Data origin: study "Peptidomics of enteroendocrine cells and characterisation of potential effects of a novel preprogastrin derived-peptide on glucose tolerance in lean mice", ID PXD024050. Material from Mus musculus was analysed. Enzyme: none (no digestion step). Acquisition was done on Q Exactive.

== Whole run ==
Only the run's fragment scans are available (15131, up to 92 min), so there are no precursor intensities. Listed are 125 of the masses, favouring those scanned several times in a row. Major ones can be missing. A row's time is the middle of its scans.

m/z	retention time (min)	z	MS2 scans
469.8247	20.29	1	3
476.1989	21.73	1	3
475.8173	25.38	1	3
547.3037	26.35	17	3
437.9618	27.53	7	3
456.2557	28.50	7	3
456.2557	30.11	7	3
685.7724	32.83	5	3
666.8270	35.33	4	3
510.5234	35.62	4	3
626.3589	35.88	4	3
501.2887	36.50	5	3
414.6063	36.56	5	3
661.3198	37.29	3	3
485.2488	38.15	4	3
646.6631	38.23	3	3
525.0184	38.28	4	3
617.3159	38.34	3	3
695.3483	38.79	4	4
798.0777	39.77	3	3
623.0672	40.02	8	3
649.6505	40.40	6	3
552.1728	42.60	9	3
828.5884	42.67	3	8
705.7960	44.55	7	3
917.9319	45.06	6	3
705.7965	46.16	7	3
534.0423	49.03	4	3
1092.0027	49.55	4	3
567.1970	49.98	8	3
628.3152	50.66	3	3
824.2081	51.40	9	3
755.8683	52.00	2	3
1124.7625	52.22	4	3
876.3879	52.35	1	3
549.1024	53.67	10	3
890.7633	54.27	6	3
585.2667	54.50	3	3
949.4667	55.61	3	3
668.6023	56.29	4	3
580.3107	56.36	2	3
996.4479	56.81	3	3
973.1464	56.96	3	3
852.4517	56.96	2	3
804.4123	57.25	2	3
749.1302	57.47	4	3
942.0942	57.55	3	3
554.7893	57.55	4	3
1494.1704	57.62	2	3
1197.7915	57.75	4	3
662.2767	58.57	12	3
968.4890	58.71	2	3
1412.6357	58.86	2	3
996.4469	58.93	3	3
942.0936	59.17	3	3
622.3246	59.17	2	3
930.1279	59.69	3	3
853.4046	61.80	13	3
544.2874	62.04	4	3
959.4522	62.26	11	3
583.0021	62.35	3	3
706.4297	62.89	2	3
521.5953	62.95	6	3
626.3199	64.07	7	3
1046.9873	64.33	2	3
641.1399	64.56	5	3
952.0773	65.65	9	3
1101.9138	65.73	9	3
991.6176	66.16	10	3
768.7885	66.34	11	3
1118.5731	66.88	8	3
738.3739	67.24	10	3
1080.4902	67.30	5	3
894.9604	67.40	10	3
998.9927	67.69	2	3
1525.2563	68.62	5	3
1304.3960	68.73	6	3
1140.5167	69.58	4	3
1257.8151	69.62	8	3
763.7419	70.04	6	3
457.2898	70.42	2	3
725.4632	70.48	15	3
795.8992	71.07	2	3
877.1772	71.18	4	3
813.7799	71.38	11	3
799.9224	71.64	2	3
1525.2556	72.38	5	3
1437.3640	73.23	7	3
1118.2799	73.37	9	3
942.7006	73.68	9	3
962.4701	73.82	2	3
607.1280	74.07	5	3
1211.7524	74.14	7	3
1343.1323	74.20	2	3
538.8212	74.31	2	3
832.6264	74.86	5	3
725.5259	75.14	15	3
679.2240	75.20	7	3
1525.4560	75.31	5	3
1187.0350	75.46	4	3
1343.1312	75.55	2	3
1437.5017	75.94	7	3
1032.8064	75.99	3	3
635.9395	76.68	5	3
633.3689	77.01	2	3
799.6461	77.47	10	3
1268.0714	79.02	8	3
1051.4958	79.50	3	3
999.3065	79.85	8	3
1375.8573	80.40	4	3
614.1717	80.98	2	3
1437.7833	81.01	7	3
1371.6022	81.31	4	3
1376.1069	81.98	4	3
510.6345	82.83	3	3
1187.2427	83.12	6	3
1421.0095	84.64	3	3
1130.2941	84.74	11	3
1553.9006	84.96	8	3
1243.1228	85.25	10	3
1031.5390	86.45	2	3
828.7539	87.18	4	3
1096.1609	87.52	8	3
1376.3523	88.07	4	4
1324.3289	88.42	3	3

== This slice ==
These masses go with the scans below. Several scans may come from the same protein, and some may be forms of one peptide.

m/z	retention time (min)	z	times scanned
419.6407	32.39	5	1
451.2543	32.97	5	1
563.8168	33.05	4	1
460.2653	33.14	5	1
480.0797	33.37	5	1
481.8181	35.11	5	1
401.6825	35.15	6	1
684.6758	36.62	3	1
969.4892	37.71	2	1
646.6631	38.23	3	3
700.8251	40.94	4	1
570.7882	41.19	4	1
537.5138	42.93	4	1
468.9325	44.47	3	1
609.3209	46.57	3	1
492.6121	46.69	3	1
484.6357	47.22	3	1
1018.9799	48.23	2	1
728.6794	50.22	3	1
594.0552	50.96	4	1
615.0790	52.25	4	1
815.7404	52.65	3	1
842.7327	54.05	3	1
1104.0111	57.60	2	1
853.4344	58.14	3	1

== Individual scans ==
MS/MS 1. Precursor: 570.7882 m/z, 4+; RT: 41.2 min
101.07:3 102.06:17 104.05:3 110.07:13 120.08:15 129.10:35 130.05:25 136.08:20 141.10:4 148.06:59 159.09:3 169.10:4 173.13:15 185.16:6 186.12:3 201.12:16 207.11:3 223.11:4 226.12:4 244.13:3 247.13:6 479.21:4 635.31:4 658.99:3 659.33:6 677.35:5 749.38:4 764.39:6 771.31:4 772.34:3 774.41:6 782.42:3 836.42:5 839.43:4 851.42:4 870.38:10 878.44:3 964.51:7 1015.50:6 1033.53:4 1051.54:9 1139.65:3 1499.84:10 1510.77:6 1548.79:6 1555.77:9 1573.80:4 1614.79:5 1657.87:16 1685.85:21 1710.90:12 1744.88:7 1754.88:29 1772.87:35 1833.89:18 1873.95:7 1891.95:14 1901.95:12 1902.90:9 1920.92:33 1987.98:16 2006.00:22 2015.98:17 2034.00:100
ID: ISYDKAASKSIVNNGHSFNVE - firm, 98%
Source protein: Carbonic anhydrase 2 (Ca2, P00920)
Labelled peaks: y1 (148.06) | y2 (247.13) | b2 (201.12) | b4 (479.21) | b7 (749.38) | b8 (836.42) | b9 (964.51) | b10 (1051.54) | b15 (1548.79) | b16 (1685.85) | b17 (1772.87) | b19 (2034.00) | y1-18 (130.05) | b10-18 (1033.53) | b17-18 (1754.88) | b17-17^2 (878.44) | b18-18 (1901.95) | b18-17 (1902.90) | b19-18 (2015.98) | a2 (173.13) | a16 (1657.87) | a19 (2006.00) | internal DK (244.13) | immonium E (102.06) | immonium H (110.07) | immonium F (120.08) | immonium Y (136.08)

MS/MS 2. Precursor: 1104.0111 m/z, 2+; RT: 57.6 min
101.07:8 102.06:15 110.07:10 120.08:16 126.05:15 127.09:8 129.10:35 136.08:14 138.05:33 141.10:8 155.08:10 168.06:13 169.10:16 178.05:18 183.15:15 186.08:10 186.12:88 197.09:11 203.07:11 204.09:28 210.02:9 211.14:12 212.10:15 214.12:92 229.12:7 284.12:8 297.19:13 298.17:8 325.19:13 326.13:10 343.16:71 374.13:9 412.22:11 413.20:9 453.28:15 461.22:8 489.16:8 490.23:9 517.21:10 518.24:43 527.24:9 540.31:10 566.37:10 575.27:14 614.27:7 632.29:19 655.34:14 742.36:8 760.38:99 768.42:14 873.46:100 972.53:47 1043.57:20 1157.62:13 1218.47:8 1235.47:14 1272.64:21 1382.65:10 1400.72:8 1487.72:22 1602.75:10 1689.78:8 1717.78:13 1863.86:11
ID: NVEFDDSQDNAVLKGGPLSDS - firm, 99%
Source protein: Carbonic anhydrase 2 (Ca2, P00920)
Labelled peaks: y5 (518.24) | y6 (575.27) | y7 (632.29) | y8 (760.38) | y9 (873.46) | y10 (972.53) | y11 (1043.57) | y12 (1157.62) | y13 (1272.64) | y15 (1487.72) | y16 (1602.75) | y17 (1717.78) | b2 (214.12) | b3 (343.16) | b4 (490.23) | b11 (1235.47) | b16 (1689.78) | y2-18 (203.07) | y7-18 (614.27) | y8-18 (742.36) | b2-17 (197.09) | b3-17 (326.13) | a2 (186.12) | internal GP-28 (127.09) | internal GP (155.08) | internal PL-28 (183.15) | internal PL (211.14) | internal GGP (212.10) | internal VE (229.12) | internal PLS (298.17) | internal GGPL (325.19) | internal PLSD (413.20) | immonium Q (101.07) | immonium E (102.06) | immonium F (120.08)

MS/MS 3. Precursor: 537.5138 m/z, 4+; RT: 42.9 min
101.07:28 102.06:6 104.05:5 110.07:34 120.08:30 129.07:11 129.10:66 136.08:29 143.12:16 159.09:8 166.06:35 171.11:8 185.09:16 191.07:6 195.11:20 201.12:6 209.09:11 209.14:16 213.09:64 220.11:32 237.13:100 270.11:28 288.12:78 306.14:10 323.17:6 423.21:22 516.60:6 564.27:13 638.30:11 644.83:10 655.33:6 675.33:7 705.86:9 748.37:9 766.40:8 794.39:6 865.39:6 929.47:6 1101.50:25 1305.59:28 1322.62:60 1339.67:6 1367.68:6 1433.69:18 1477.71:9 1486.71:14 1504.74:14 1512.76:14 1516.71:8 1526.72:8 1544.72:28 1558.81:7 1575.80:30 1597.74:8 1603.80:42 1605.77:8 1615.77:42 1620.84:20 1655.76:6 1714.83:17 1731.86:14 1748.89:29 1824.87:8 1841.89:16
ID: VHWNTKYGDFGKAVQQPDG - firm, 99%
Source protein: Carbonic anhydrase 2 (Ca2, P00920)
Labelled peaks: y2 (191.07) | y3 (288.12) | b2 (237.13) | b3 (423.21) | b5 (638.30) | b6 (766.40) | b9 (1101.50) | b11 (1305.59) | b12 (1433.69) | b13 (1504.74) | b14 (1603.80) | b15 (1731.86) | y3-18 (270.11) | b13-18 (1486.71) | b15-17 (1714.83) | b16-18 (1841.89) | a2 (209.14) | a14 (1575.80) | internal AV-28 (143.12) | internal AV (171.11) | internal PD-28 (185.09) | internal PD (213.09) | immonium Q (101.07) | immonium H (110.07) | immonium F (120.08) | immonium Y (136.08) | immonium W (159.09)

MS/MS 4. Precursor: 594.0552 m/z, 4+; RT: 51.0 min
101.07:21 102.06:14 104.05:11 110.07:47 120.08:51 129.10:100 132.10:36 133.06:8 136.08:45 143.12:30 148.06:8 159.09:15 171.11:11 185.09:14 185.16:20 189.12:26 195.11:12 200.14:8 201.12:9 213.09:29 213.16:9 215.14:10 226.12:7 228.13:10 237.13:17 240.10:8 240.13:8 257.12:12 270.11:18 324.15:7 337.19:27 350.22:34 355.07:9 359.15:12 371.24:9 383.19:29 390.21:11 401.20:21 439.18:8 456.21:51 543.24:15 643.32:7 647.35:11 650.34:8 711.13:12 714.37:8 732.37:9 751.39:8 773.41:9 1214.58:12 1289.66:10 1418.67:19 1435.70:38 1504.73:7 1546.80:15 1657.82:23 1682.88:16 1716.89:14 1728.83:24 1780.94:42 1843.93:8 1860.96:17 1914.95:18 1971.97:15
ID: LVHWNTKYGDFGKAVQQPDGL - firm, 99%
Source protein: Carbonic anhydrase 2 (Ca2, P00920)
Labelled peaks: y1 (132.10) | y2 (189.12) | y4 (401.20) | b2 (213.16) | b3 (350.22) | b5 (650.34) | b6 (751.39) | b10 (1214.58) | b12 (1418.67) | b15 (1716.89) | y2-18 (171.11) | y4-18 (383.19) | a2 (185.16) | internal PDG (270.11) | immonium Q (101.07) | immonium H (110.07) | immonium F (120.08) | immonium Y (136.08) | immonium W (159.09)

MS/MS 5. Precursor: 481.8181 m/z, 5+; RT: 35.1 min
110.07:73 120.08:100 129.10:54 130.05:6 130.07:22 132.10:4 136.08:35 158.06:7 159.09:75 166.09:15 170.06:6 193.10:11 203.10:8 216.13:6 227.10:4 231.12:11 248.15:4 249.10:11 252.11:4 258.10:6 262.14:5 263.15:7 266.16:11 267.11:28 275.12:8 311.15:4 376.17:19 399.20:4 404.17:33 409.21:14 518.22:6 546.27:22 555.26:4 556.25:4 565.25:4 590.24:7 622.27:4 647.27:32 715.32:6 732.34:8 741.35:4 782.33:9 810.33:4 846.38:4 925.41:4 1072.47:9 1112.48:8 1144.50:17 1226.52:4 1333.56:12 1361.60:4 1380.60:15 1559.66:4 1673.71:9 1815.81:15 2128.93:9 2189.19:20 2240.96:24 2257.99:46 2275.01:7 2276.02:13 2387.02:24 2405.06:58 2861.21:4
ID: [+42.0106]-SHHWGYSKHNGPENWHKDF - firm, 99%
Source protein: Carbonic anhydrase 2 (Ca2, P00920)
Labelled peaks: y1 (166.09) | y3 (409.21) | y4 (546.27) | y5 (732.34) | y6 (846.38) | y8 (1072.47) | y9^2 (565.25) | y10^2 (622.27) | y11 (1380.60) | y15 (1815.81) | y18 (2276.02) | b1 (130.05) | b2 (267.11) | b3 (404.17) | b4 (590.24) | b5 (647.27) | b6 (810.33) | b11 (1333.56) | b13 (1559.66) | b14 (1673.71) | y5-17 (715.32) | y9-17 (1112.48) | y9-18^2 (556.25) | y10-17 (1226.52) | y18-18 (2257.99) | b2-18 (249.10) | b9-18 (1144.50) | a3 (376.17) | a6 (782.33) | parent (2405.06) | internal SK (216.13) | internal PE (227.10) | internal HN (252.11) | internal KH (266.16) | internal HH (275.12) | immonium H (110.07) | immonium F (120.08) | immonium Y (136.08) | immonium W (159.09)

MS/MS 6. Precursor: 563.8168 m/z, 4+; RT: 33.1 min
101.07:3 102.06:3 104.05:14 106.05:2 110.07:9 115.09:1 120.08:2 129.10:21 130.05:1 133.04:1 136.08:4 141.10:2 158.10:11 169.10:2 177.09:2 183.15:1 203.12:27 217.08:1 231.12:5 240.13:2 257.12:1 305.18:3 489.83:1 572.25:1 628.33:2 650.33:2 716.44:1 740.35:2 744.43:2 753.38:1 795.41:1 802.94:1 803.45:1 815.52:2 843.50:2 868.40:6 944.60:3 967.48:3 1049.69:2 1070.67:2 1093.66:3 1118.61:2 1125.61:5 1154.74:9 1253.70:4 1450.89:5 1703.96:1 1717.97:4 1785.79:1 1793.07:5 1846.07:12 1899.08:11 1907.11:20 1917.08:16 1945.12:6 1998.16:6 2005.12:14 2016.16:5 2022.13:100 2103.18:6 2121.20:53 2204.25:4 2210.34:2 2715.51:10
ID: MVDNWRPAQPLKNRKIKAS - firm, 99%
Source protein: Carbonic anhydrase 2 (Ca2, P00920)
Labelled peaks: y1 (106.05) | y2 (177.09) | y3 (305.18) | y8 (944.60) | y10 (1154.74) | y13 (1450.89) | y15 (1793.07) | y16 (1907.11) | y17 (2022.13) | y18 (2121.20) | b2 (231.12) | y17-17 (2005.12) | y18-18 (2103.18) | a2 (203.12) | internal PA-28 (141.10) | internal PA (169.10) | internal DNWR (572.25) | immonium Q (101.07) | immonium M (104.05)

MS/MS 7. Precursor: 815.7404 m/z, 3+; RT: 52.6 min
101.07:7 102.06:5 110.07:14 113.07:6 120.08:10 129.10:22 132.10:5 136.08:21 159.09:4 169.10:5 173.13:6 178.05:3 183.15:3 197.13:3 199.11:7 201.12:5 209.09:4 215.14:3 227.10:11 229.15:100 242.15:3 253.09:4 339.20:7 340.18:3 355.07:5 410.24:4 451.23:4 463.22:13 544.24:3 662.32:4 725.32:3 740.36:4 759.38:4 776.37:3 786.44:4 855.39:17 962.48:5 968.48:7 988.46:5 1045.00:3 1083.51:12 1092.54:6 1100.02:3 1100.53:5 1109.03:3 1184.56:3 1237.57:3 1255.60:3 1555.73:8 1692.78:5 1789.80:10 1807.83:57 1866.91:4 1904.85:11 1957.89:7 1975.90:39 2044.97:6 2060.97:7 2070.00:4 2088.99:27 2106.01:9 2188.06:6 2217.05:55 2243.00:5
ID: GDRQSPVDIDTATAQHDPALQPL - firm, 99%
Source protein: Carbonic anhydrase 2 (Ca2, P00920)
Labelled peaks: y1 (132.10) | y2 (229.15) | b5 (544.24) | b7 (740.36) | b8 (855.39) | b9 (968.48) | b10 (1083.51) | b11 (1184.56) | b12 (1255.60) | b15 (1555.73) | b16 (1692.78) | b17 (1807.83) | b18 (1904.85) | b19 (1975.90) | b19^2 (988.46) | b20 (2088.99) | b20^2 (1045.00) | b21 (2217.05) | b21^2 (1109.03) | y3-18 (339.20) | y3-17 (340.18) | b12-18 (1237.57) | b17-18 (1789.80) | b19-18 (1957.89) | b21-18^2 (1100.02) | b21-17^2 (1100.53) | internal PA (169.10) | internal PV (197.13) | internal LQ (242.15) | internal HD (253.09) | internal PALQ (410.24) | immonium H (110.07)

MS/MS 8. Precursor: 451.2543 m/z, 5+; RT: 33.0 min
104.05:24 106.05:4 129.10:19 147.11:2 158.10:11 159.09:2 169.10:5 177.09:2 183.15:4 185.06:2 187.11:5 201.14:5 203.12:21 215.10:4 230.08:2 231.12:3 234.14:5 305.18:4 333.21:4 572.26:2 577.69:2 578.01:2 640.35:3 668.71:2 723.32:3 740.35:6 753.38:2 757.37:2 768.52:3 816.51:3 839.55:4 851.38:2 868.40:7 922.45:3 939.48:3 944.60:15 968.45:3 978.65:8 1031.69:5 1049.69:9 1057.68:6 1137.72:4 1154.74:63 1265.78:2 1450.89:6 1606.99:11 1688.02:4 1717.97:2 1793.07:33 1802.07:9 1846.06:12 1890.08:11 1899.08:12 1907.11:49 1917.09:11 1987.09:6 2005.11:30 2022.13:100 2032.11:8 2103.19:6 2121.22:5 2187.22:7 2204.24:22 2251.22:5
The same neutral mass as scan 6, at another charge and at about the same time. Shared peaks include scan 6's y3, y8, y10, y13, y15, y16, y17 and y18.
ID: MVDNWRPAQPLKNRKIKAS - firm, 99%
Source protein: Carbonic anhydrase 2 (Ca2, P00920)
Labelled peaks: y1 (106.05) | y2 (177.09) | y3 (305.18) | y7 (816.51) | y8 (944.60) | y9 (1057.68) | y10 (1154.74) | y13 (1450.89) | y14 (1606.99) | y15 (1793.07) | y16 (1907.11) | y17 (2022.13) | y18 (2121.22) | b2 (231.12) | y10-17 (1137.72) | y11-17 (1265.78) | y16-17 (1890.08) | y17-17 (2005.11) | y18-18 (2103.19) | a2 (203.12) | internal PA (169.10) | internal VD-28 (187.11) | internal VD (215.10) | internal DN (230.08) | internal DNWR (572.26) | immonium M (104.05) | immonium W (159.09)

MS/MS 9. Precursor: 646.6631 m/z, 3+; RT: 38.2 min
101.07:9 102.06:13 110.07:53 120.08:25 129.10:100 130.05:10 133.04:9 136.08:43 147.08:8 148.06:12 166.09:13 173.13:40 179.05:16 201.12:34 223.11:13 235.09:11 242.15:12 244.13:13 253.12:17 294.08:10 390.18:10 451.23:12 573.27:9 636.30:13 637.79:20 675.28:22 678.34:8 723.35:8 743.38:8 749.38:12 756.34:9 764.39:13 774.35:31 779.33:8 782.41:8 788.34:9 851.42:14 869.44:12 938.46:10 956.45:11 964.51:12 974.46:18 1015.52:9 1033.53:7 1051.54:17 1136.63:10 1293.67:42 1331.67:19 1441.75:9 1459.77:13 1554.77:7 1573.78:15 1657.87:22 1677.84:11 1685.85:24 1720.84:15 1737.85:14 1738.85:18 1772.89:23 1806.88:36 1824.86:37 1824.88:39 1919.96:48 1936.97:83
Relative to scan 1, this peptide measures about 342.16 Da lighter. The peaks in common include scan 1's b2, b7, b9, b10, b16 and b17.
ID: ISYDKAASKSIVNNGHSF - firm, 99%
Source protein: Carbonic anhydrase 2 (Ca2, P00920)
Labelled peaks: y1 (166.09) | y2 (253.12) | y3 (390.18) | y6 (675.28) | y7 (774.35) | y9 (974.46) | y13 (1331.67) | y14 (1459.77) | y16 (1737.85) | y16^2 (869.44) | y17 (1824.88) | b2 (201.12) | b6 (678.34) | b7 (749.38) | b9 (964.51) | b10 (1051.54) | b16 (1685.85) | b17 (1772.89) | y7-18 (756.34) | y9-18 (956.45) | y14-18 (1441.75) | y16-17 (1720.84) | y17-18 (1806.88) | b10-18 (1033.53) | a2 (173.13) | a16 (1657.87) | internal DK (244.13) | immonium H (110.07) | immonium F (120.08) | immonium Y (136.08) | y16 13C (1738.85)

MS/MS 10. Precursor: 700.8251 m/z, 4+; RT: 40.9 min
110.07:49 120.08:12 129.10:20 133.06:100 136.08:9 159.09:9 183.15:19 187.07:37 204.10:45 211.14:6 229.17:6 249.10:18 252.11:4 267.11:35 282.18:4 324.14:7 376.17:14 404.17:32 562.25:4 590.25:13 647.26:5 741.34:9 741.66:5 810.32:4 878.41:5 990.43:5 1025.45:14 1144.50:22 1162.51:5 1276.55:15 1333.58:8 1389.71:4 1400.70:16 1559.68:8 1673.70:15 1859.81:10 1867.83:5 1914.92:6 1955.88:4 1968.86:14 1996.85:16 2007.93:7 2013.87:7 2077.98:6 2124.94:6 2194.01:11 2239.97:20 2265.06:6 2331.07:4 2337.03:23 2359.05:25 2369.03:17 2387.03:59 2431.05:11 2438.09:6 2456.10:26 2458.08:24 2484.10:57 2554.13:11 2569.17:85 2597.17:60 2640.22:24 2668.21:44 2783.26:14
Relative to scan 5, this peptide measures about 395.22 Da heavier. Shared peaks include that scan's b2, b3, b4, b5, b6, b11, b13 and b14.
ID: [+42.0106]-SHHWGYSKHNGPENWHKDFPIAN - firm, 99%
Source protein: Carbonic anhydrase 2 (Ca2, P00920)
Labelled peaks: y1 (133.06) | y2 (204.10) | b2 (267.11) | b3 (404.17) | b4 (590.25) | b5 (647.26) | b6 (810.32) | b8 (1025.45) | b9 (1162.51) | b10 (1276.55) | b11 (1333.58) | b13 (1559.68) | b14 (1673.70) | b15 (1859.81) | b16 (1996.85) | b17 (2124.94) | b18 (2239.97) | b19 (2387.03) | b20 (2484.10) | b21 (2597.17) | b22 (2668.21) | y2-17 (187.07) | y19-17 (2194.01) | b2-18 (249.10) | b9-18 (1144.50) | b19-18 (2369.03) | a3 (376.17) | a4 (562.25) | a16 (1968.86) | a19 (2359.05) | a20 (2456.10) | a21 (2569.17) | a22 (2640.22) | internal PI-28 (183.15) | internal PI (211.14) | internal HN (252.11) | internal PIA (282.18) | internal HW (324.14) | immonium H (110.07) | immonium F (120.08) | immonium Y (136.08) | immonium W (159.09)

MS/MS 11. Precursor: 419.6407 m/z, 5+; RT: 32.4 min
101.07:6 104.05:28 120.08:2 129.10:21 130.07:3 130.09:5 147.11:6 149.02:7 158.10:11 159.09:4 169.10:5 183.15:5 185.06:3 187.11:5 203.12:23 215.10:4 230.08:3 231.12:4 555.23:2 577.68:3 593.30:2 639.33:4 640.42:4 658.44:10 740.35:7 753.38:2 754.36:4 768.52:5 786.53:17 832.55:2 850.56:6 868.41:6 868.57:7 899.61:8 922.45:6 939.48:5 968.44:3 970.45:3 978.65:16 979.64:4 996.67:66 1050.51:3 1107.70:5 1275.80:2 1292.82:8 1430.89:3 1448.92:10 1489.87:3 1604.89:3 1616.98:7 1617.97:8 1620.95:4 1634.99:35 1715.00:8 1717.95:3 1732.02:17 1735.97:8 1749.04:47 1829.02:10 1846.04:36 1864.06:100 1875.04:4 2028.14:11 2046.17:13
Relative to scan 8, the neutral mass is about 158.07 Da lighter. The peaks in common include that scan's b2. Shifted by that mass: scan 8's y3 to 147.11 (y1 here), y7 to 658.44 (y5 here), y8 to 786.53 (y6 here), y9 to 899.61 (y7 here), y10 to 996.67 (y8 here).
ID: MVDNWRPAQPLKNRKIK - firm, 99%
Source protein: Carbonic anhydrase 2 (Ca2, P00920)
Labelled peaks: y1 (147.11) | y5 (658.44) | y6 (786.53) | y7 (899.61) | y8 (996.67) | y11 (1292.82) | y12 (1448.92) | y13 (1634.99) | y14 (1749.04) | y15 (1864.06) | b2 (231.12) | b8 (970.45) | y1-18 (129.10) | y1-17 (130.09) | y8-17 (979.64) | y9-17 (1107.70) | y11-17 (1275.80) | y13-17 (1617.97) | y14-17 (1732.02) | y15-18 (1846.04) | a2 (203.12) | internal PA (169.10) | internal VD-28 (187.11) | internal VD (215.10) | internal DN (230.08) | immonium Q (101.07) | immonium M (104.05) | immonium W (159.09)

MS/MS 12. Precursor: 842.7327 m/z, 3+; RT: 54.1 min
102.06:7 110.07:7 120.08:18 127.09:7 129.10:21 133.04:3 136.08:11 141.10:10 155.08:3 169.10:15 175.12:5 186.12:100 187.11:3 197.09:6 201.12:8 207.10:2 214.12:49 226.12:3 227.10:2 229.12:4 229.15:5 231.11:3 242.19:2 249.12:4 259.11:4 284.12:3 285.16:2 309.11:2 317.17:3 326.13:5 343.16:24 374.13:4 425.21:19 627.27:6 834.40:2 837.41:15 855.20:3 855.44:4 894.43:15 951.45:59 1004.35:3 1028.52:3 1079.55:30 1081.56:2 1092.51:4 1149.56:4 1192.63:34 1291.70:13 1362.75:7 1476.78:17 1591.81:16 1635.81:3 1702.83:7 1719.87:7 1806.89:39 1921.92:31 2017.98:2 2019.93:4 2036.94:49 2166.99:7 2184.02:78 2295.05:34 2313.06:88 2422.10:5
Compared with scan 2, the neutral mass is about 319.17 Da heavier. Shared peaks include that scan's b2 and b3. Shifted by that mass: that scan's y5 to 837.41 (y7 here), y6 to 894.43 (y8 here), y7 to 951.45 (y9 here), y8 to 1079.55 (y10 here), y9 to 1192.63 (y11 here).
ID: NVEFDDSQDNAVLKGGPLSDSYR - firm, 99%
Source protein: Carbonic anhydrase 2 (Ca2, P00920)
Labelled peaks: y1 (175.12) | y3 (425.21) | y5 (627.27) | y7 (837.41) | y8 (894.43) | y9 (951.45) | y10 (1079.55) | y11 (1192.63) | y12 (1291.70) | y13 (1362.75) | y14 (1476.78) | y15 (1591.81) | y16 (1719.87) | y17 (1806.89) | y18 (1921.92) | y19 (2036.94) | y20 (2184.02) | y20^2 (1092.51) | y21 (2313.06) | b2 (214.12) | b3 (343.16) | y16-17 (1702.83) | y19-17 (2019.93) | y20-17 (2166.99) | y21-18 (2295.05) | b2-17 (197.09) | b3-17 (326.13) | a2 (186.12) | internal GP-28 (127.09) | internal GP (155.08) | internal LS (201.12) | internal VE (229.12) | internal LK (242.19) | internal NAV (285.16) | immonium E (102.06) | immonium F (120.08) | immonium Y (136.08)

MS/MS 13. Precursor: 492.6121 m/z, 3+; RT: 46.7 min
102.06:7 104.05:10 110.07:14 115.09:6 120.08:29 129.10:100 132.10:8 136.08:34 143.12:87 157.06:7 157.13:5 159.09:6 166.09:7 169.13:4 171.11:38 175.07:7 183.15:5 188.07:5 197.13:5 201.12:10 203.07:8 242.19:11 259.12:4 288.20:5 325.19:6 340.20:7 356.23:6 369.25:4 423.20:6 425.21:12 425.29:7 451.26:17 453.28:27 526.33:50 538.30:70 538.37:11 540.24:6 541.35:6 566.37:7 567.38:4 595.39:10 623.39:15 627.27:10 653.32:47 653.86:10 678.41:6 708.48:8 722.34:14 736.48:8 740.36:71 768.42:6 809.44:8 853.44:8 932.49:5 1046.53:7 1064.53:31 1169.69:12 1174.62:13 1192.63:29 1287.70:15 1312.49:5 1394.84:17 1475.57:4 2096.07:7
ID: AVLKGGPLSDSYRL - firm, 99%
Source protein: Carbonic anhydrase 2 (Ca2, P00920)
Labelled peaks: y1 (132.10) | y2 (288.20) | y3 (451.26) | y4 (538.30) | y5 (653.32) | y6 (740.36) | y7 (853.44) | y10 (1064.53) | y11 (1192.63) | b2 (171.11) | b6 (526.33) | b7 (623.39) | b8 (736.48) | y6-18 (722.34) | y8-18 (932.49) | y10-18 (1046.53) | y11-18 (1174.62) | y12-18 (1287.70) | a2 (143.12) | a7 (595.39) | a8 (708.48) | internal SD-28 (175.07) | internal LS (201.12) | internal SD (203.07) | internal LK (242.19) | internal GGPL (325.19) | internal KGGP (340.20) | internal LKGG (356.23) | immonium Y (136.08)

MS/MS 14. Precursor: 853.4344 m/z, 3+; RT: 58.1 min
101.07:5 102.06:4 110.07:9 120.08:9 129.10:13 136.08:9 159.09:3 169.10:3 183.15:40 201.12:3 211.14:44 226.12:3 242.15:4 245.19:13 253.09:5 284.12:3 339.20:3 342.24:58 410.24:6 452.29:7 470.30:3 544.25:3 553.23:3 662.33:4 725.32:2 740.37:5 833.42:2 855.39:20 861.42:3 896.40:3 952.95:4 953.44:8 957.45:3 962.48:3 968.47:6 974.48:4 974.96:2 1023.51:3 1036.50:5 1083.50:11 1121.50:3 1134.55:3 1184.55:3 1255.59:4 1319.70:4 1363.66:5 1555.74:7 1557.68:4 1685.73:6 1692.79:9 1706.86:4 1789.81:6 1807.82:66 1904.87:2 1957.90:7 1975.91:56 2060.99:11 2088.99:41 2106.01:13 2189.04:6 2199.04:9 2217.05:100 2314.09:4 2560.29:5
Against scan 7, this peptide measures about 113.08 Da heavier. Recurring here: that scan's b12, b15, b16, b17, b18, b19, b20 and b21. Moved by the same mass: that scan's y1 to 245.19 (y2 here), y2 to 342.24 (y3 here).
ID: GDRQSPVDIDTATAQHDPALQPLL - firm, 99%
Source protein: Carbonic anhydrase 2 (Ca2, P00920)
Labelled peaks: y2 (245.19) | y3 (342.24) | y4 (470.30) | b5 (544.25) | b7 (740.37) | b8 (855.39) | b9 (968.47) | b10 (1083.50) | b11 (1184.55) | b12 (1255.59) | b15 (1555.74) | b16 (1692.79) | b17 (1807.82) | b18 (1904.87) | b18^2 (952.95) | b19 (1975.91) | b20 (2088.99) | b21 (2217.05) | b22 (2314.09) | y4-18 (452.29) | b17-18 (1789.81) | b19-18 (1957.90) | b21-18 (2199.04) | a20 (2060.99) | a21 (2189.04) | internal PA (169.10) | internal PL-28 (183.15) | internal PL (211.14) | internal QP (226.12) | internal LQ (242.15) | internal HD (253.09) | internal DPA (284.12) | internal LQP (339.20) | internal PALQ (410.24) | immonium H (110.07)

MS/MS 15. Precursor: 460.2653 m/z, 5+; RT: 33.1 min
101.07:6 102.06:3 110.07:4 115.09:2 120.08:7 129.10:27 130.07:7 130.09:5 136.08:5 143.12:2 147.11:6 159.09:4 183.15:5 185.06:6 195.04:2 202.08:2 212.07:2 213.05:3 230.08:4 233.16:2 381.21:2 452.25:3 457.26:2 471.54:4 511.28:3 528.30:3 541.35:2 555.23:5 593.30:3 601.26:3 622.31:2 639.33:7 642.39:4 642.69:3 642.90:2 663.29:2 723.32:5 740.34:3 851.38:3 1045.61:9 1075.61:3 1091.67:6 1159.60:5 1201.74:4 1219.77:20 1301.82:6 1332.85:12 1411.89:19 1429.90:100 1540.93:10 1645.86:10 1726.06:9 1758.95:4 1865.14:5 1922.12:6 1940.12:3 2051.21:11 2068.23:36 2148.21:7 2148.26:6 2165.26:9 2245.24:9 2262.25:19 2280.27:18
ID: DNWRPAQPLKNRKIKASFK - firm, 99%
Source protein: Carbonic anhydrase 2 (Ca2, P00920)
Labelled peaks: y1 (147.11) | y3 (381.21) | y4 (452.25) | y9 (1091.67) | y10 (1219.77) | y11 (1332.85) | y12 (1429.90) | y15 (1726.06) | y17 (2068.23) | b2 (230.08) | b6 (740.34) | y1-18 (129.10) | y1-17 (130.09) | y10-18 (1201.74) | y12-18 (1411.89) | y13-17 (1540.93) | y17-17 (2051.21) | y18-17 (2165.26) | b2-18 (212.07) | b2-17 (213.05) | b4-17 (555.23) | b6-17 (723.32) | b7-17 (851.38) | a2 (202.08) | internal WRPA (511.28) | immonium F (120.08) | immonium W (159.09)

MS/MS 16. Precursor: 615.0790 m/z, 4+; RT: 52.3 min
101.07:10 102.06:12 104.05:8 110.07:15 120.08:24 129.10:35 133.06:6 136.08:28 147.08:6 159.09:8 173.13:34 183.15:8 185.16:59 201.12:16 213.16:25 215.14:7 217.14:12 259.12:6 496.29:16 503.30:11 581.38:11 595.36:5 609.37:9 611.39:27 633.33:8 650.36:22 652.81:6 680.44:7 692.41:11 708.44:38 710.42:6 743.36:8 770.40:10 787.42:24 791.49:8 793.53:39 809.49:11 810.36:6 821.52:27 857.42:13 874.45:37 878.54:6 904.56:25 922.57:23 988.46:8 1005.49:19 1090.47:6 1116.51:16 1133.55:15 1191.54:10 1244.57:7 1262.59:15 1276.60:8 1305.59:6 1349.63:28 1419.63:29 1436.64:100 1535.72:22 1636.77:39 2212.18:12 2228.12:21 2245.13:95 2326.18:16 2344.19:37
ID: IVLREPITVSSEQMSHFRTLN - firm, 99%
Source protein: Carbonic anhydrase 2 (Ca2, P00920)
Labelled peaks: y1 (133.06) | y4 (503.30) | y5 (650.36) | y6 (787.42) | y7 (874.45) | y8 (1005.49) | y9 (1133.55) | y10 (1262.59) | y11 (1349.63) | y12 (1436.64) | y13 (1535.72) | y14 (1636.77) | y19 (2245.13) | y20 (2344.19) | b2 (213.16) | b5 (611.39) | b6 (708.44) | b7 (821.52) | b8 (922.57) | y5-17 (633.33) | y6-17 (770.40) | y7-17 (857.42) | y9-17 (1116.51) | y10-18 (1244.57) | y12-17 (1419.63) | y19-17 (2228.12) | y20-18 (2326.18) | b8-18 (904.56) | a2 (185.16) | a6 (680.44) | a7 (793.53) | internal TV-28 (173.13) | internal TV (201.12) | internal IT (215.14) | internal LREP (496.29) | immonium Q (101.07) | immonium E (102.06) | immonium M (104.05) | immonium H (110.07) | immonium F (120.08)

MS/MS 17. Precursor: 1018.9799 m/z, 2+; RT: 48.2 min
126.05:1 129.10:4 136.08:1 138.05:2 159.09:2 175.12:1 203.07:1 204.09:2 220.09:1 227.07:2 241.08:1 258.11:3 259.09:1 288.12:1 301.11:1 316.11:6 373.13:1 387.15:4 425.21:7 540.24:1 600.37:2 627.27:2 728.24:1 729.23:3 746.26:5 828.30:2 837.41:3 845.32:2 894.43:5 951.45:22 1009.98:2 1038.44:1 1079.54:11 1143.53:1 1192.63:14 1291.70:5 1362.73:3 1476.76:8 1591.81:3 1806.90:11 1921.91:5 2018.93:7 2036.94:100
Against scan 12, the neutral mass is about 489.23 Da lighter. The peaks in common include that scan's y10, y11, y12, y13, y14, y15, y17 and y18.
ID: DDSQDNAVLKGGPLSDSYR - firm, 99%
Source protein: Carbonic anhydrase 2 (Ca2, P00920)
Labelled peaks: y1 (175.12) | y3 (425.21) | y4 (540.24) | y5 (627.27) | y7 (837.41) | y8 (894.43) | y9 (951.45) | y10 (1079.54) | y11 (1192.63) | y12 (1291.70) | y13 (1362.73) | y14 (1476.76) | y15 (1591.81) | y17 (1806.90) | y18 (1921.91) | b7 (746.26) | b8 (845.32) | b11 (1143.53) | b7-18 (728.24) | b7-17 (729.23) | b8-17 (828.30) | a2 (203.07) | parent-18^2 (1009.98) | parent (2036.94) | internal DNA (301.11) | immonium Y (136.08)

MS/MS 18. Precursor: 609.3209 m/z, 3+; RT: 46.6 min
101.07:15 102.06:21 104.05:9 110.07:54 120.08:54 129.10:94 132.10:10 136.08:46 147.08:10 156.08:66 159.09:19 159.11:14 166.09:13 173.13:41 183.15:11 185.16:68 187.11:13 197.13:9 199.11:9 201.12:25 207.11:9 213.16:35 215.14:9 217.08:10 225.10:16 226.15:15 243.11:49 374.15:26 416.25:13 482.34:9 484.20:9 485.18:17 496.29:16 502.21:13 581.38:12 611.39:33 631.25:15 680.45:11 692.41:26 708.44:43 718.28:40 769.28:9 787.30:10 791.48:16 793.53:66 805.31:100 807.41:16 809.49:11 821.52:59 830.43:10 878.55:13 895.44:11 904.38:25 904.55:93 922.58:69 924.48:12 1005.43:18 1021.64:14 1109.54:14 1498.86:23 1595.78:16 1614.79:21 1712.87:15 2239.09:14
Relative to scan 16, this peptide measures about 631.35 Da lighter. Recurring here: scan 16's b2, b5, b6, b7 and b8. Moved by the same mass: scan 16's y6 to 156.08 (y1 here), y7 to 243.11 (y2 here), y8 to 374.15 (y3 here), y9 to 502.21 (y4 here), y10 to 631.25 (y5 here).
ID: IVLREPITVSSEQMSH - firm, 99%
Source protein: Carbonic anhydrase 2 (Ca2, P00920)
Labelled peaks: y1 (156.08) | y2 (243.11) | y3 (374.15) | y4 (502.21) | y5 (631.25) | y6 (718.28) | y7 (805.31) | y8 (904.38) | y9 (1005.43) | y14^2 (807.41) | y15 (1712.87) | b2 (213.16) | b4 (482.34) | b5 (611.39) | b6 (708.44) | b7 (821.52) | b8 (922.58) | b9 (1021.64) | y2-18 (225.10) | y4-18 (484.20) | y4-17 (485.18) | y7-18 (787.30) | y14-18 (1595.78) | b8-18 (904.55) | a2 (185.16) | a7 (793.53) | internal VS-28 (159.11) | internal TV-28 (173.13) | internal VS (187.11) | internal IT-18 (197.13) | internal TV (201.12) | internal IT (215.14) | internal SE (217.08) | internal LREP (496.29) | immonium Q (101.07) | immonium E (102.06) | immonium M (104.05) | immonium H (110.07)

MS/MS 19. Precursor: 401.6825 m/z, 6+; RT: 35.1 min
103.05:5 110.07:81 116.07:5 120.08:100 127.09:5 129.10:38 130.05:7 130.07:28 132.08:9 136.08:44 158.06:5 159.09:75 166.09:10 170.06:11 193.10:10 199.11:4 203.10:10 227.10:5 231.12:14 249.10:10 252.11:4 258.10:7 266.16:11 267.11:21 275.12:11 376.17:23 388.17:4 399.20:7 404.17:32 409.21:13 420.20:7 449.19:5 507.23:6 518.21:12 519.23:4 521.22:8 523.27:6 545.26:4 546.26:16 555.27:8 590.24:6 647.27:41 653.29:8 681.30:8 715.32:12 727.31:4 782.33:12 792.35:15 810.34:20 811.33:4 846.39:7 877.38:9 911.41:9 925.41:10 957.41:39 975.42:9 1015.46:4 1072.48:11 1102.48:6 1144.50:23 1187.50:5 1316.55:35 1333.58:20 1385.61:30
Same neutral mass as scan 5, in a different charge state and at about the same time. Shared peaks include that scan's b4, b5, b11, y1, y3, y4, y6 and y8.
ID: [+42.0106]-SHHWGYSKHNGPENWHKDF - firm, 99%
Source protein: Carbonic anhydrase 2 (Ca2, P00920)
Labelled peaks: y1 (166.09) | y3 (409.21) | y4 (546.26) | y6 (846.39) | y7 (975.42) | y8 (1072.48) | b1 (130.05) | b2 (267.11) | b3 (404.17) | b4 (590.24) | b5 (647.27) | b11 (1333.58) | y5-17 (715.32) | y7-18 (957.41) | b2-18 (249.10) | b9-18 (1144.50) | b11-17 (1316.55) | a3 (376.17) | internal PE-28 (199.11) | internal PE (227.10) | internal HN (252.11) | internal KH (266.16) | internal HH (275.12) | immonium H (110.07) | immonium F (120.08) | immonium Y (136.08) | immonium W (159.09)

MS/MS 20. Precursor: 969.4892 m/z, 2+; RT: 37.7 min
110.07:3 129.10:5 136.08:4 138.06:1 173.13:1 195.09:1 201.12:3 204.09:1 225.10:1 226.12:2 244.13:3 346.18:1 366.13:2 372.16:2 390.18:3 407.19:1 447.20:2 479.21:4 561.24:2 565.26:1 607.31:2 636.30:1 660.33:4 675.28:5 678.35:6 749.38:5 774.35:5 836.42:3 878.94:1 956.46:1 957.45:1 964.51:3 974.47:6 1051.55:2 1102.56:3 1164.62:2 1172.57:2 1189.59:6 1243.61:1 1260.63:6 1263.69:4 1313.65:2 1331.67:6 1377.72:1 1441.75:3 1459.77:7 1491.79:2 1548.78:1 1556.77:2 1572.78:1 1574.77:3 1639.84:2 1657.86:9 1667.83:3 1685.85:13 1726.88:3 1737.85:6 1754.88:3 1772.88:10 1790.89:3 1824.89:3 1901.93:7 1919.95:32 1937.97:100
The same neutral mass as scan 9, in a different charge state. Recurring here: scan 9's y3, y6, y7, y9, y13, y14, y16 and y17.
ID: ISYDKAASKSIVNNGHSF - firm, 99%
Source protein: Carbonic anhydrase 2 (Ca2, P00920)
Labelled peaks: y3 (390.18) | y4 (447.20) | y5 (561.24) | y6 (675.28) | y7 (774.35) | y9 (974.47) | y10 (1102.56) | y11 (1189.59) | y12 (1260.63) | y13 (1331.67) | y14 (1459.77) | y15 (1574.77) | y16 (1737.85) | y17 (1824.89) | b2 (201.12) | b4 (479.21) | b5 (607.31) | b6 (678.35) | b7 (749.38) | b8 (836.42) | b9 (964.51) | b10 (1051.55) | b11 (1164.62) | b12 (1263.69) | b13 (1377.72) | b14 (1491.79) | b15 (1548.78) | b16 (1685.85) | b17 (1772.88) | y3-18 (372.16) | y9-18 (956.46) | y9-17 (957.45) | y11-17 (1172.57) | y12-17 (1243.61) | y13-18 (1313.65) | y14-18 (1441.75) | y15-18 (1556.77) | b3-18 (346.18) | b6-18 (660.33) | b16-18 (1667.83) | b17-18 (1754.88) | a2 (173.13) | a16 (1657.86) | parent (1937.97) | internal GH (195.09) | internal HS (225.10) | internal DK (244.13) | internal SYD (366.13) | internal YDK (407.19) | immonium H (110.07) | immonium Y (136.08)

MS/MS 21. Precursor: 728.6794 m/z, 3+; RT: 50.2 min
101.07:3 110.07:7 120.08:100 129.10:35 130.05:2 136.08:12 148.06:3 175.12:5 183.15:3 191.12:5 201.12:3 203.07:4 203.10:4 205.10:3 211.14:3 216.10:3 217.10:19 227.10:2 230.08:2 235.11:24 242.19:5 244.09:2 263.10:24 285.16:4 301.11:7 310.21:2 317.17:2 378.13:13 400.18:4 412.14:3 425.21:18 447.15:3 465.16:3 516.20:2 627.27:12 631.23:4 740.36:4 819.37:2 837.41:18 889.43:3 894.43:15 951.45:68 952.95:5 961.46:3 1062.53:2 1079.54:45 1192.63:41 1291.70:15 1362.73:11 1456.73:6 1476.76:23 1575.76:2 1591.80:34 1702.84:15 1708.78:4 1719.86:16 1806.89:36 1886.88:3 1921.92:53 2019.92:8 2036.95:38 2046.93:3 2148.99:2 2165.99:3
Compared with scan 17, the neutral mass is about 147.07 Da heavier. The peaks in common include scan 17's y9, y10, y11, y12, y13, y15, y17 and y18.
ID: FDDSQDNAVLKGGPLSDSYR - firm, 99%
Source protein: Carbonic anhydrase 2 (Ca2, P00920)
Labelled peaks: y1 (175.12) | y3 (425.21) | y5 (627.27) | y6 (740.36) | y7 (837.41) | y8 (894.43) | y9 (951.45) | y10 (1079.54) | y11 (1192.63) | y12 (1291.70) | y13 (1362.73) | y15 (1591.80) | y16 (1719.86) | y17 (1806.89) | y18 (1921.92) | y18^2 (961.46) | y19 (2036.95) | b2 (263.10) | b3 (378.13) | b4 (465.16) | y10-17 (1062.53) | y16-17 (1702.84) | y18-17^2 (952.95) | y19-17 (2019.92) | b4-18 (447.15) | a2 (235.11) | internal PL-28 (183.15) | internal LS (201.12) | internal DS (203.07) | internal PL (211.14) | internal SQ (216.10) | internal DN (230.08) | internal LK (242.19) | internal QD (244.09) | internal NAV (285.16) | internal DNA (301.11) | internal DNAV (400.18) | immonium F (120.08) | immonium Y (136.08)

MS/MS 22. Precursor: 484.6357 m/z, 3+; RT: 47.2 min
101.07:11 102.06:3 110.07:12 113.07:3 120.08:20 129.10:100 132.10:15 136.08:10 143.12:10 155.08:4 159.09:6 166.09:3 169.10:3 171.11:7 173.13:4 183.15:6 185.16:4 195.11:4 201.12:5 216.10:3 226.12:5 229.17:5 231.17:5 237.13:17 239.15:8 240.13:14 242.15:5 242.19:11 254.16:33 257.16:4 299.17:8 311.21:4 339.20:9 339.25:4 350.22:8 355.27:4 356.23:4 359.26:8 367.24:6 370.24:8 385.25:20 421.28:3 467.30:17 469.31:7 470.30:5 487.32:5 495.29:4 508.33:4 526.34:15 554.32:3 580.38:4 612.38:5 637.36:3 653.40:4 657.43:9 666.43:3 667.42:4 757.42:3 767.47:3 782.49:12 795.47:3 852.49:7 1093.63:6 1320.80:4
ID: LKIGPASQGLQKVL - firm, 99%
Source protein: Carbonic anhydrase 2 (Ca2, P00920)
Labelled peaks: y1 (132.10) | y2 (231.17) | y3 (359.26) | y4 (487.32) | y6 (657.43) | b2 (242.19) | b3 (355.27) | b6 (580.38) | b7 (667.42) | b8 (795.47) | b9 (852.49) | b11 (1093.63) | b13 (1320.80) | y4-18 (469.31) | y4-17 (470.30) | immonium Q (101.07)

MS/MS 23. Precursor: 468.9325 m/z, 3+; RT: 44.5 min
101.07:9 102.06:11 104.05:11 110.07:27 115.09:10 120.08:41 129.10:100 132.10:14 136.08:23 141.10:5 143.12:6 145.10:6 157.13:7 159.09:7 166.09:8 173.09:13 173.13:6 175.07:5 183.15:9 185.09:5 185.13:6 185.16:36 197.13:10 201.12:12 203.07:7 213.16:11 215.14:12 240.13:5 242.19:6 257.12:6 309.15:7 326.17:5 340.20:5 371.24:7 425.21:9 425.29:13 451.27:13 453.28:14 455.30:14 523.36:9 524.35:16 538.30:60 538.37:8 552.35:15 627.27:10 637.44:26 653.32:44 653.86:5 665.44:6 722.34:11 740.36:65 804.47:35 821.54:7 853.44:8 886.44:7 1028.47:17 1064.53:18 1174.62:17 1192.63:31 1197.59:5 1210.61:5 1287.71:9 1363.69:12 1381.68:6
Compared with scan 13, this peptide measures about 71.04 Da lighter. The peaks in common include that scan's y1, y3, y4, y5, y6, y7, y10 and y11. Shifted by that mass: scan 13's b6 to 455.30 (b5 here), b7 to 552.35 (b6 here), b8 to 665.44 (b7 here).
ID: VLKGGPLSDSYRL - firm, 99%
Source protein: Carbonic anhydrase 2 (Ca2, P00920)
Labelled peaks: y1 (132.10) | y3 (451.27) | y4 (538.30) | y5 (653.32) | y6 (740.36) | y7 (853.44) | y10 (1064.53) | y11 (1192.63) | b2 (213.16) | b5 (455.30) | b6 (552.35) | b7 (665.44) | y6-18 (722.34) | y11-18 (1174.62) | y12-18 (1287.71) | a2 (185.16) | a6 (524.35) | a7 (637.44) | internal LS-28 (173.13) | internal SD-28 (175.07) | internal LS (201.12) | internal SD (203.07) | internal LK (242.19) | internal KGGP (340.20) | immonium Y (136.08)

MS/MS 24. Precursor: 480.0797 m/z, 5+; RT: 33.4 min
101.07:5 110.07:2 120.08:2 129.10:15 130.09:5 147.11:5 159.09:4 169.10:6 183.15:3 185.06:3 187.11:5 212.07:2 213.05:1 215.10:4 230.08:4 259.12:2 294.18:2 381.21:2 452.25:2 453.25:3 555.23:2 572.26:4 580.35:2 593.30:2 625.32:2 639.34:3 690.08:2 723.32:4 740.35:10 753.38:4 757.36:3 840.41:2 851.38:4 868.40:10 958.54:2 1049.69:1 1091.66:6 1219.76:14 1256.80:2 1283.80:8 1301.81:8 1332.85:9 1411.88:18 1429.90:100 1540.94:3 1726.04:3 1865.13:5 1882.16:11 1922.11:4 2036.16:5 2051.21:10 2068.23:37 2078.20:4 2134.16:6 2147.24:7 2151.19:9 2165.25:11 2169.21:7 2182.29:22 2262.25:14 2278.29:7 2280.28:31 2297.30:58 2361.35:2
Relative to scan 15, the neutral mass is about 99.07 Da heavier. The peaks in common include scan 15's y3, y4, y9, y10, y11, y12, y15 and y17.
ID: VDNWRPAQPLKNRKIKASFK - firm, 99%
Source protein: Carbonic anhydrase 2 (Ca2, P00920)
Labelled peaks: y1 (147.11) | y2 (294.18) | y3 (381.21) | y4 (452.25) | y5 (580.35) | y9 (1091.66) | y10 (1219.76) | y11 (1332.85) | y12 (1429.90) | y15 (1726.04) | y16 (1882.16) | y17 (2068.23) | y17^3 (690.08) | y18 (2182.29) | y19 (2297.30) | b2 (215.10) | y1-18 (129.10) | y1-17 (130.09) | y13-17 (1540.94) | y16-17 (1865.13) | y17-17 (2051.21) | y18-17 (2165.25) | y19-17 (2280.28) | a2 (187.11) | internal PA (169.10) | internal DN (230.08) | internal RPAQ (453.25) | internal DNWR (572.26) | immonium Q (101.07) | immonium F (120.08) | immonium W (159.09)

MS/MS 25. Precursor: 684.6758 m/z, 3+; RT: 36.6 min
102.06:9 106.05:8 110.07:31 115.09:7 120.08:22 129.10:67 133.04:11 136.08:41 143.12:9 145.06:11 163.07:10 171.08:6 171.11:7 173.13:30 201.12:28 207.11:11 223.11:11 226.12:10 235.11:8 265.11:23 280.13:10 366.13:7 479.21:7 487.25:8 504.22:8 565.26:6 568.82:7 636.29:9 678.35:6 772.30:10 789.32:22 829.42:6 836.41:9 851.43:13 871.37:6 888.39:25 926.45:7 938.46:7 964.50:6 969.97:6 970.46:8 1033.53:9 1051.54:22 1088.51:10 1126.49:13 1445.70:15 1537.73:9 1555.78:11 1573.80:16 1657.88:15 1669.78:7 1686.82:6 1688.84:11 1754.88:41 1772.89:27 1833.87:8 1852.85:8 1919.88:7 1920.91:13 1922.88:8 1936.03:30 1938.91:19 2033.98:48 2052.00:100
Against scan 9, the neutral mass is about 114.04 Da heavier. Shared peaks include scan 9's b2, b6, b9, b10 and b17. Moved by the same mass: that scan's y1 to 280.13 (y2 here), y3 to 504.22 (y4 here), y6 to 789.32 (y7 here), y7 to 888.39 (y8 here), y9 to 1088.51 (y10 here).
ID: ISYDKAASKSIVNNGHSFN - firm, 99%
Source protein: Carbonic anhydrase 2 (Ca2, P00920)
Labelled peaks: y2 (280.13) | y4 (504.22) | y7 (789.32) | y8 (888.39) | y10 (1088.51) | y14 (1445.70) | y15 (1573.80) | y16 (1688.84) | y17^2 (926.45) | y18 (1938.91) | y18^2 (969.97) | b2 (201.12) | b4 (479.21) | b6 (678.35) | b8 (836.41) | b9 (964.50) | b10 (1051.54) | b17 (1772.89) | y7-17 (772.30) | y8-17 (871.37) | y15-18 (1555.78) | y17-18 (1833.87) | y18-18 (1920.91) | b10-18 (1033.53) | b17-18 (1754.88) | a2 (173.13) | internal SF-28 (207.11) | internal SF (235.11) | internal SYD (366.13) | immonium H (110.07) | immonium F (120.08) | immonium Y (136.08)

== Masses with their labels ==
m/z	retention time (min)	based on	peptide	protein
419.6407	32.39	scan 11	MVDNWRPAQPLKNRKIK	Ca2
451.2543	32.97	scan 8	MVDNWRPAQPLKNRKIKAS	Ca2
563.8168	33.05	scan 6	MVDNWRPAQPLKNRKIKAS	Ca2
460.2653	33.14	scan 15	DNWRPAQPLKNRKIKASFK	Ca2
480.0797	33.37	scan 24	VDNWRPAQPLKNRKIKASFK	Ca2
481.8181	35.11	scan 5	[+42.0106]-SHHWGYSKHNGPENWHKDF	Ca2
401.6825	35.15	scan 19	[+42.0106]-SHHWGYSKHNGPENWHKDF	Ca2
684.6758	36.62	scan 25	ISYDKAASKSIVNNGHSFN	Ca2
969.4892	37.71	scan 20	ISYDKAASKSIVNNGHSF	Ca2
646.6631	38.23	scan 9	ISYDKAASKSIVNNGHSF	Ca2
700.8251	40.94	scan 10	[+42.0106]-SHHWGYSKHNGPENWHKDFPIAN	Ca2
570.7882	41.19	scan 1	ISYDKAASKSIVNNGHSFNVE	Ca2
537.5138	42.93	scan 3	VHWNTKYGDFGKAVQQPDG	Ca2
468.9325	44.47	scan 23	VLKGGPLSDSYRL	Ca2
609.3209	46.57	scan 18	IVLREPITVSSEQMSH	Ca2
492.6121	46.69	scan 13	AVLKGGPLSDSYRL	Ca2
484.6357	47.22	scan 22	LKIGPASQGLQKVL	Ca2
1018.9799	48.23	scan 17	DDSQDNAVLKGGPLSDSYR	Ca2
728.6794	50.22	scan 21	FDDSQDNAVLKGGPLSDSYR	Ca2
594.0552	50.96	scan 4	LVHWNTKYGDFGKAVQQPDGL	Ca2
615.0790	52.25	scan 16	IVLREPITVSSEQMSHFRTLN	Ca2
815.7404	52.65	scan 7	GDRQSPVDIDTATAQHDPALQPL	Ca2
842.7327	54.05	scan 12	NVEFDDSQDNAVLKGGPLSDSYR	Ca2
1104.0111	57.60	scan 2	NVEFDDSQDNAVLKGGPLSDS	Ca2
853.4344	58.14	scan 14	GDRQSPVDIDTATAQHDPALQPLL	Ca2

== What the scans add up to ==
- Scans 1, 2, 3, 4, 5, 6, 7, 8, 9, 10, 11, 12, 13, 14, 15, 16, 17, 18, 19, 20, 21, 22, 23, 24 and 25: 22 peptides of Carbonic anhydrase 2 (Ca2, P00920). These scans cover residues 2-90, 120-140, 147-160, 209-229 and 240-260 of its 260 residues.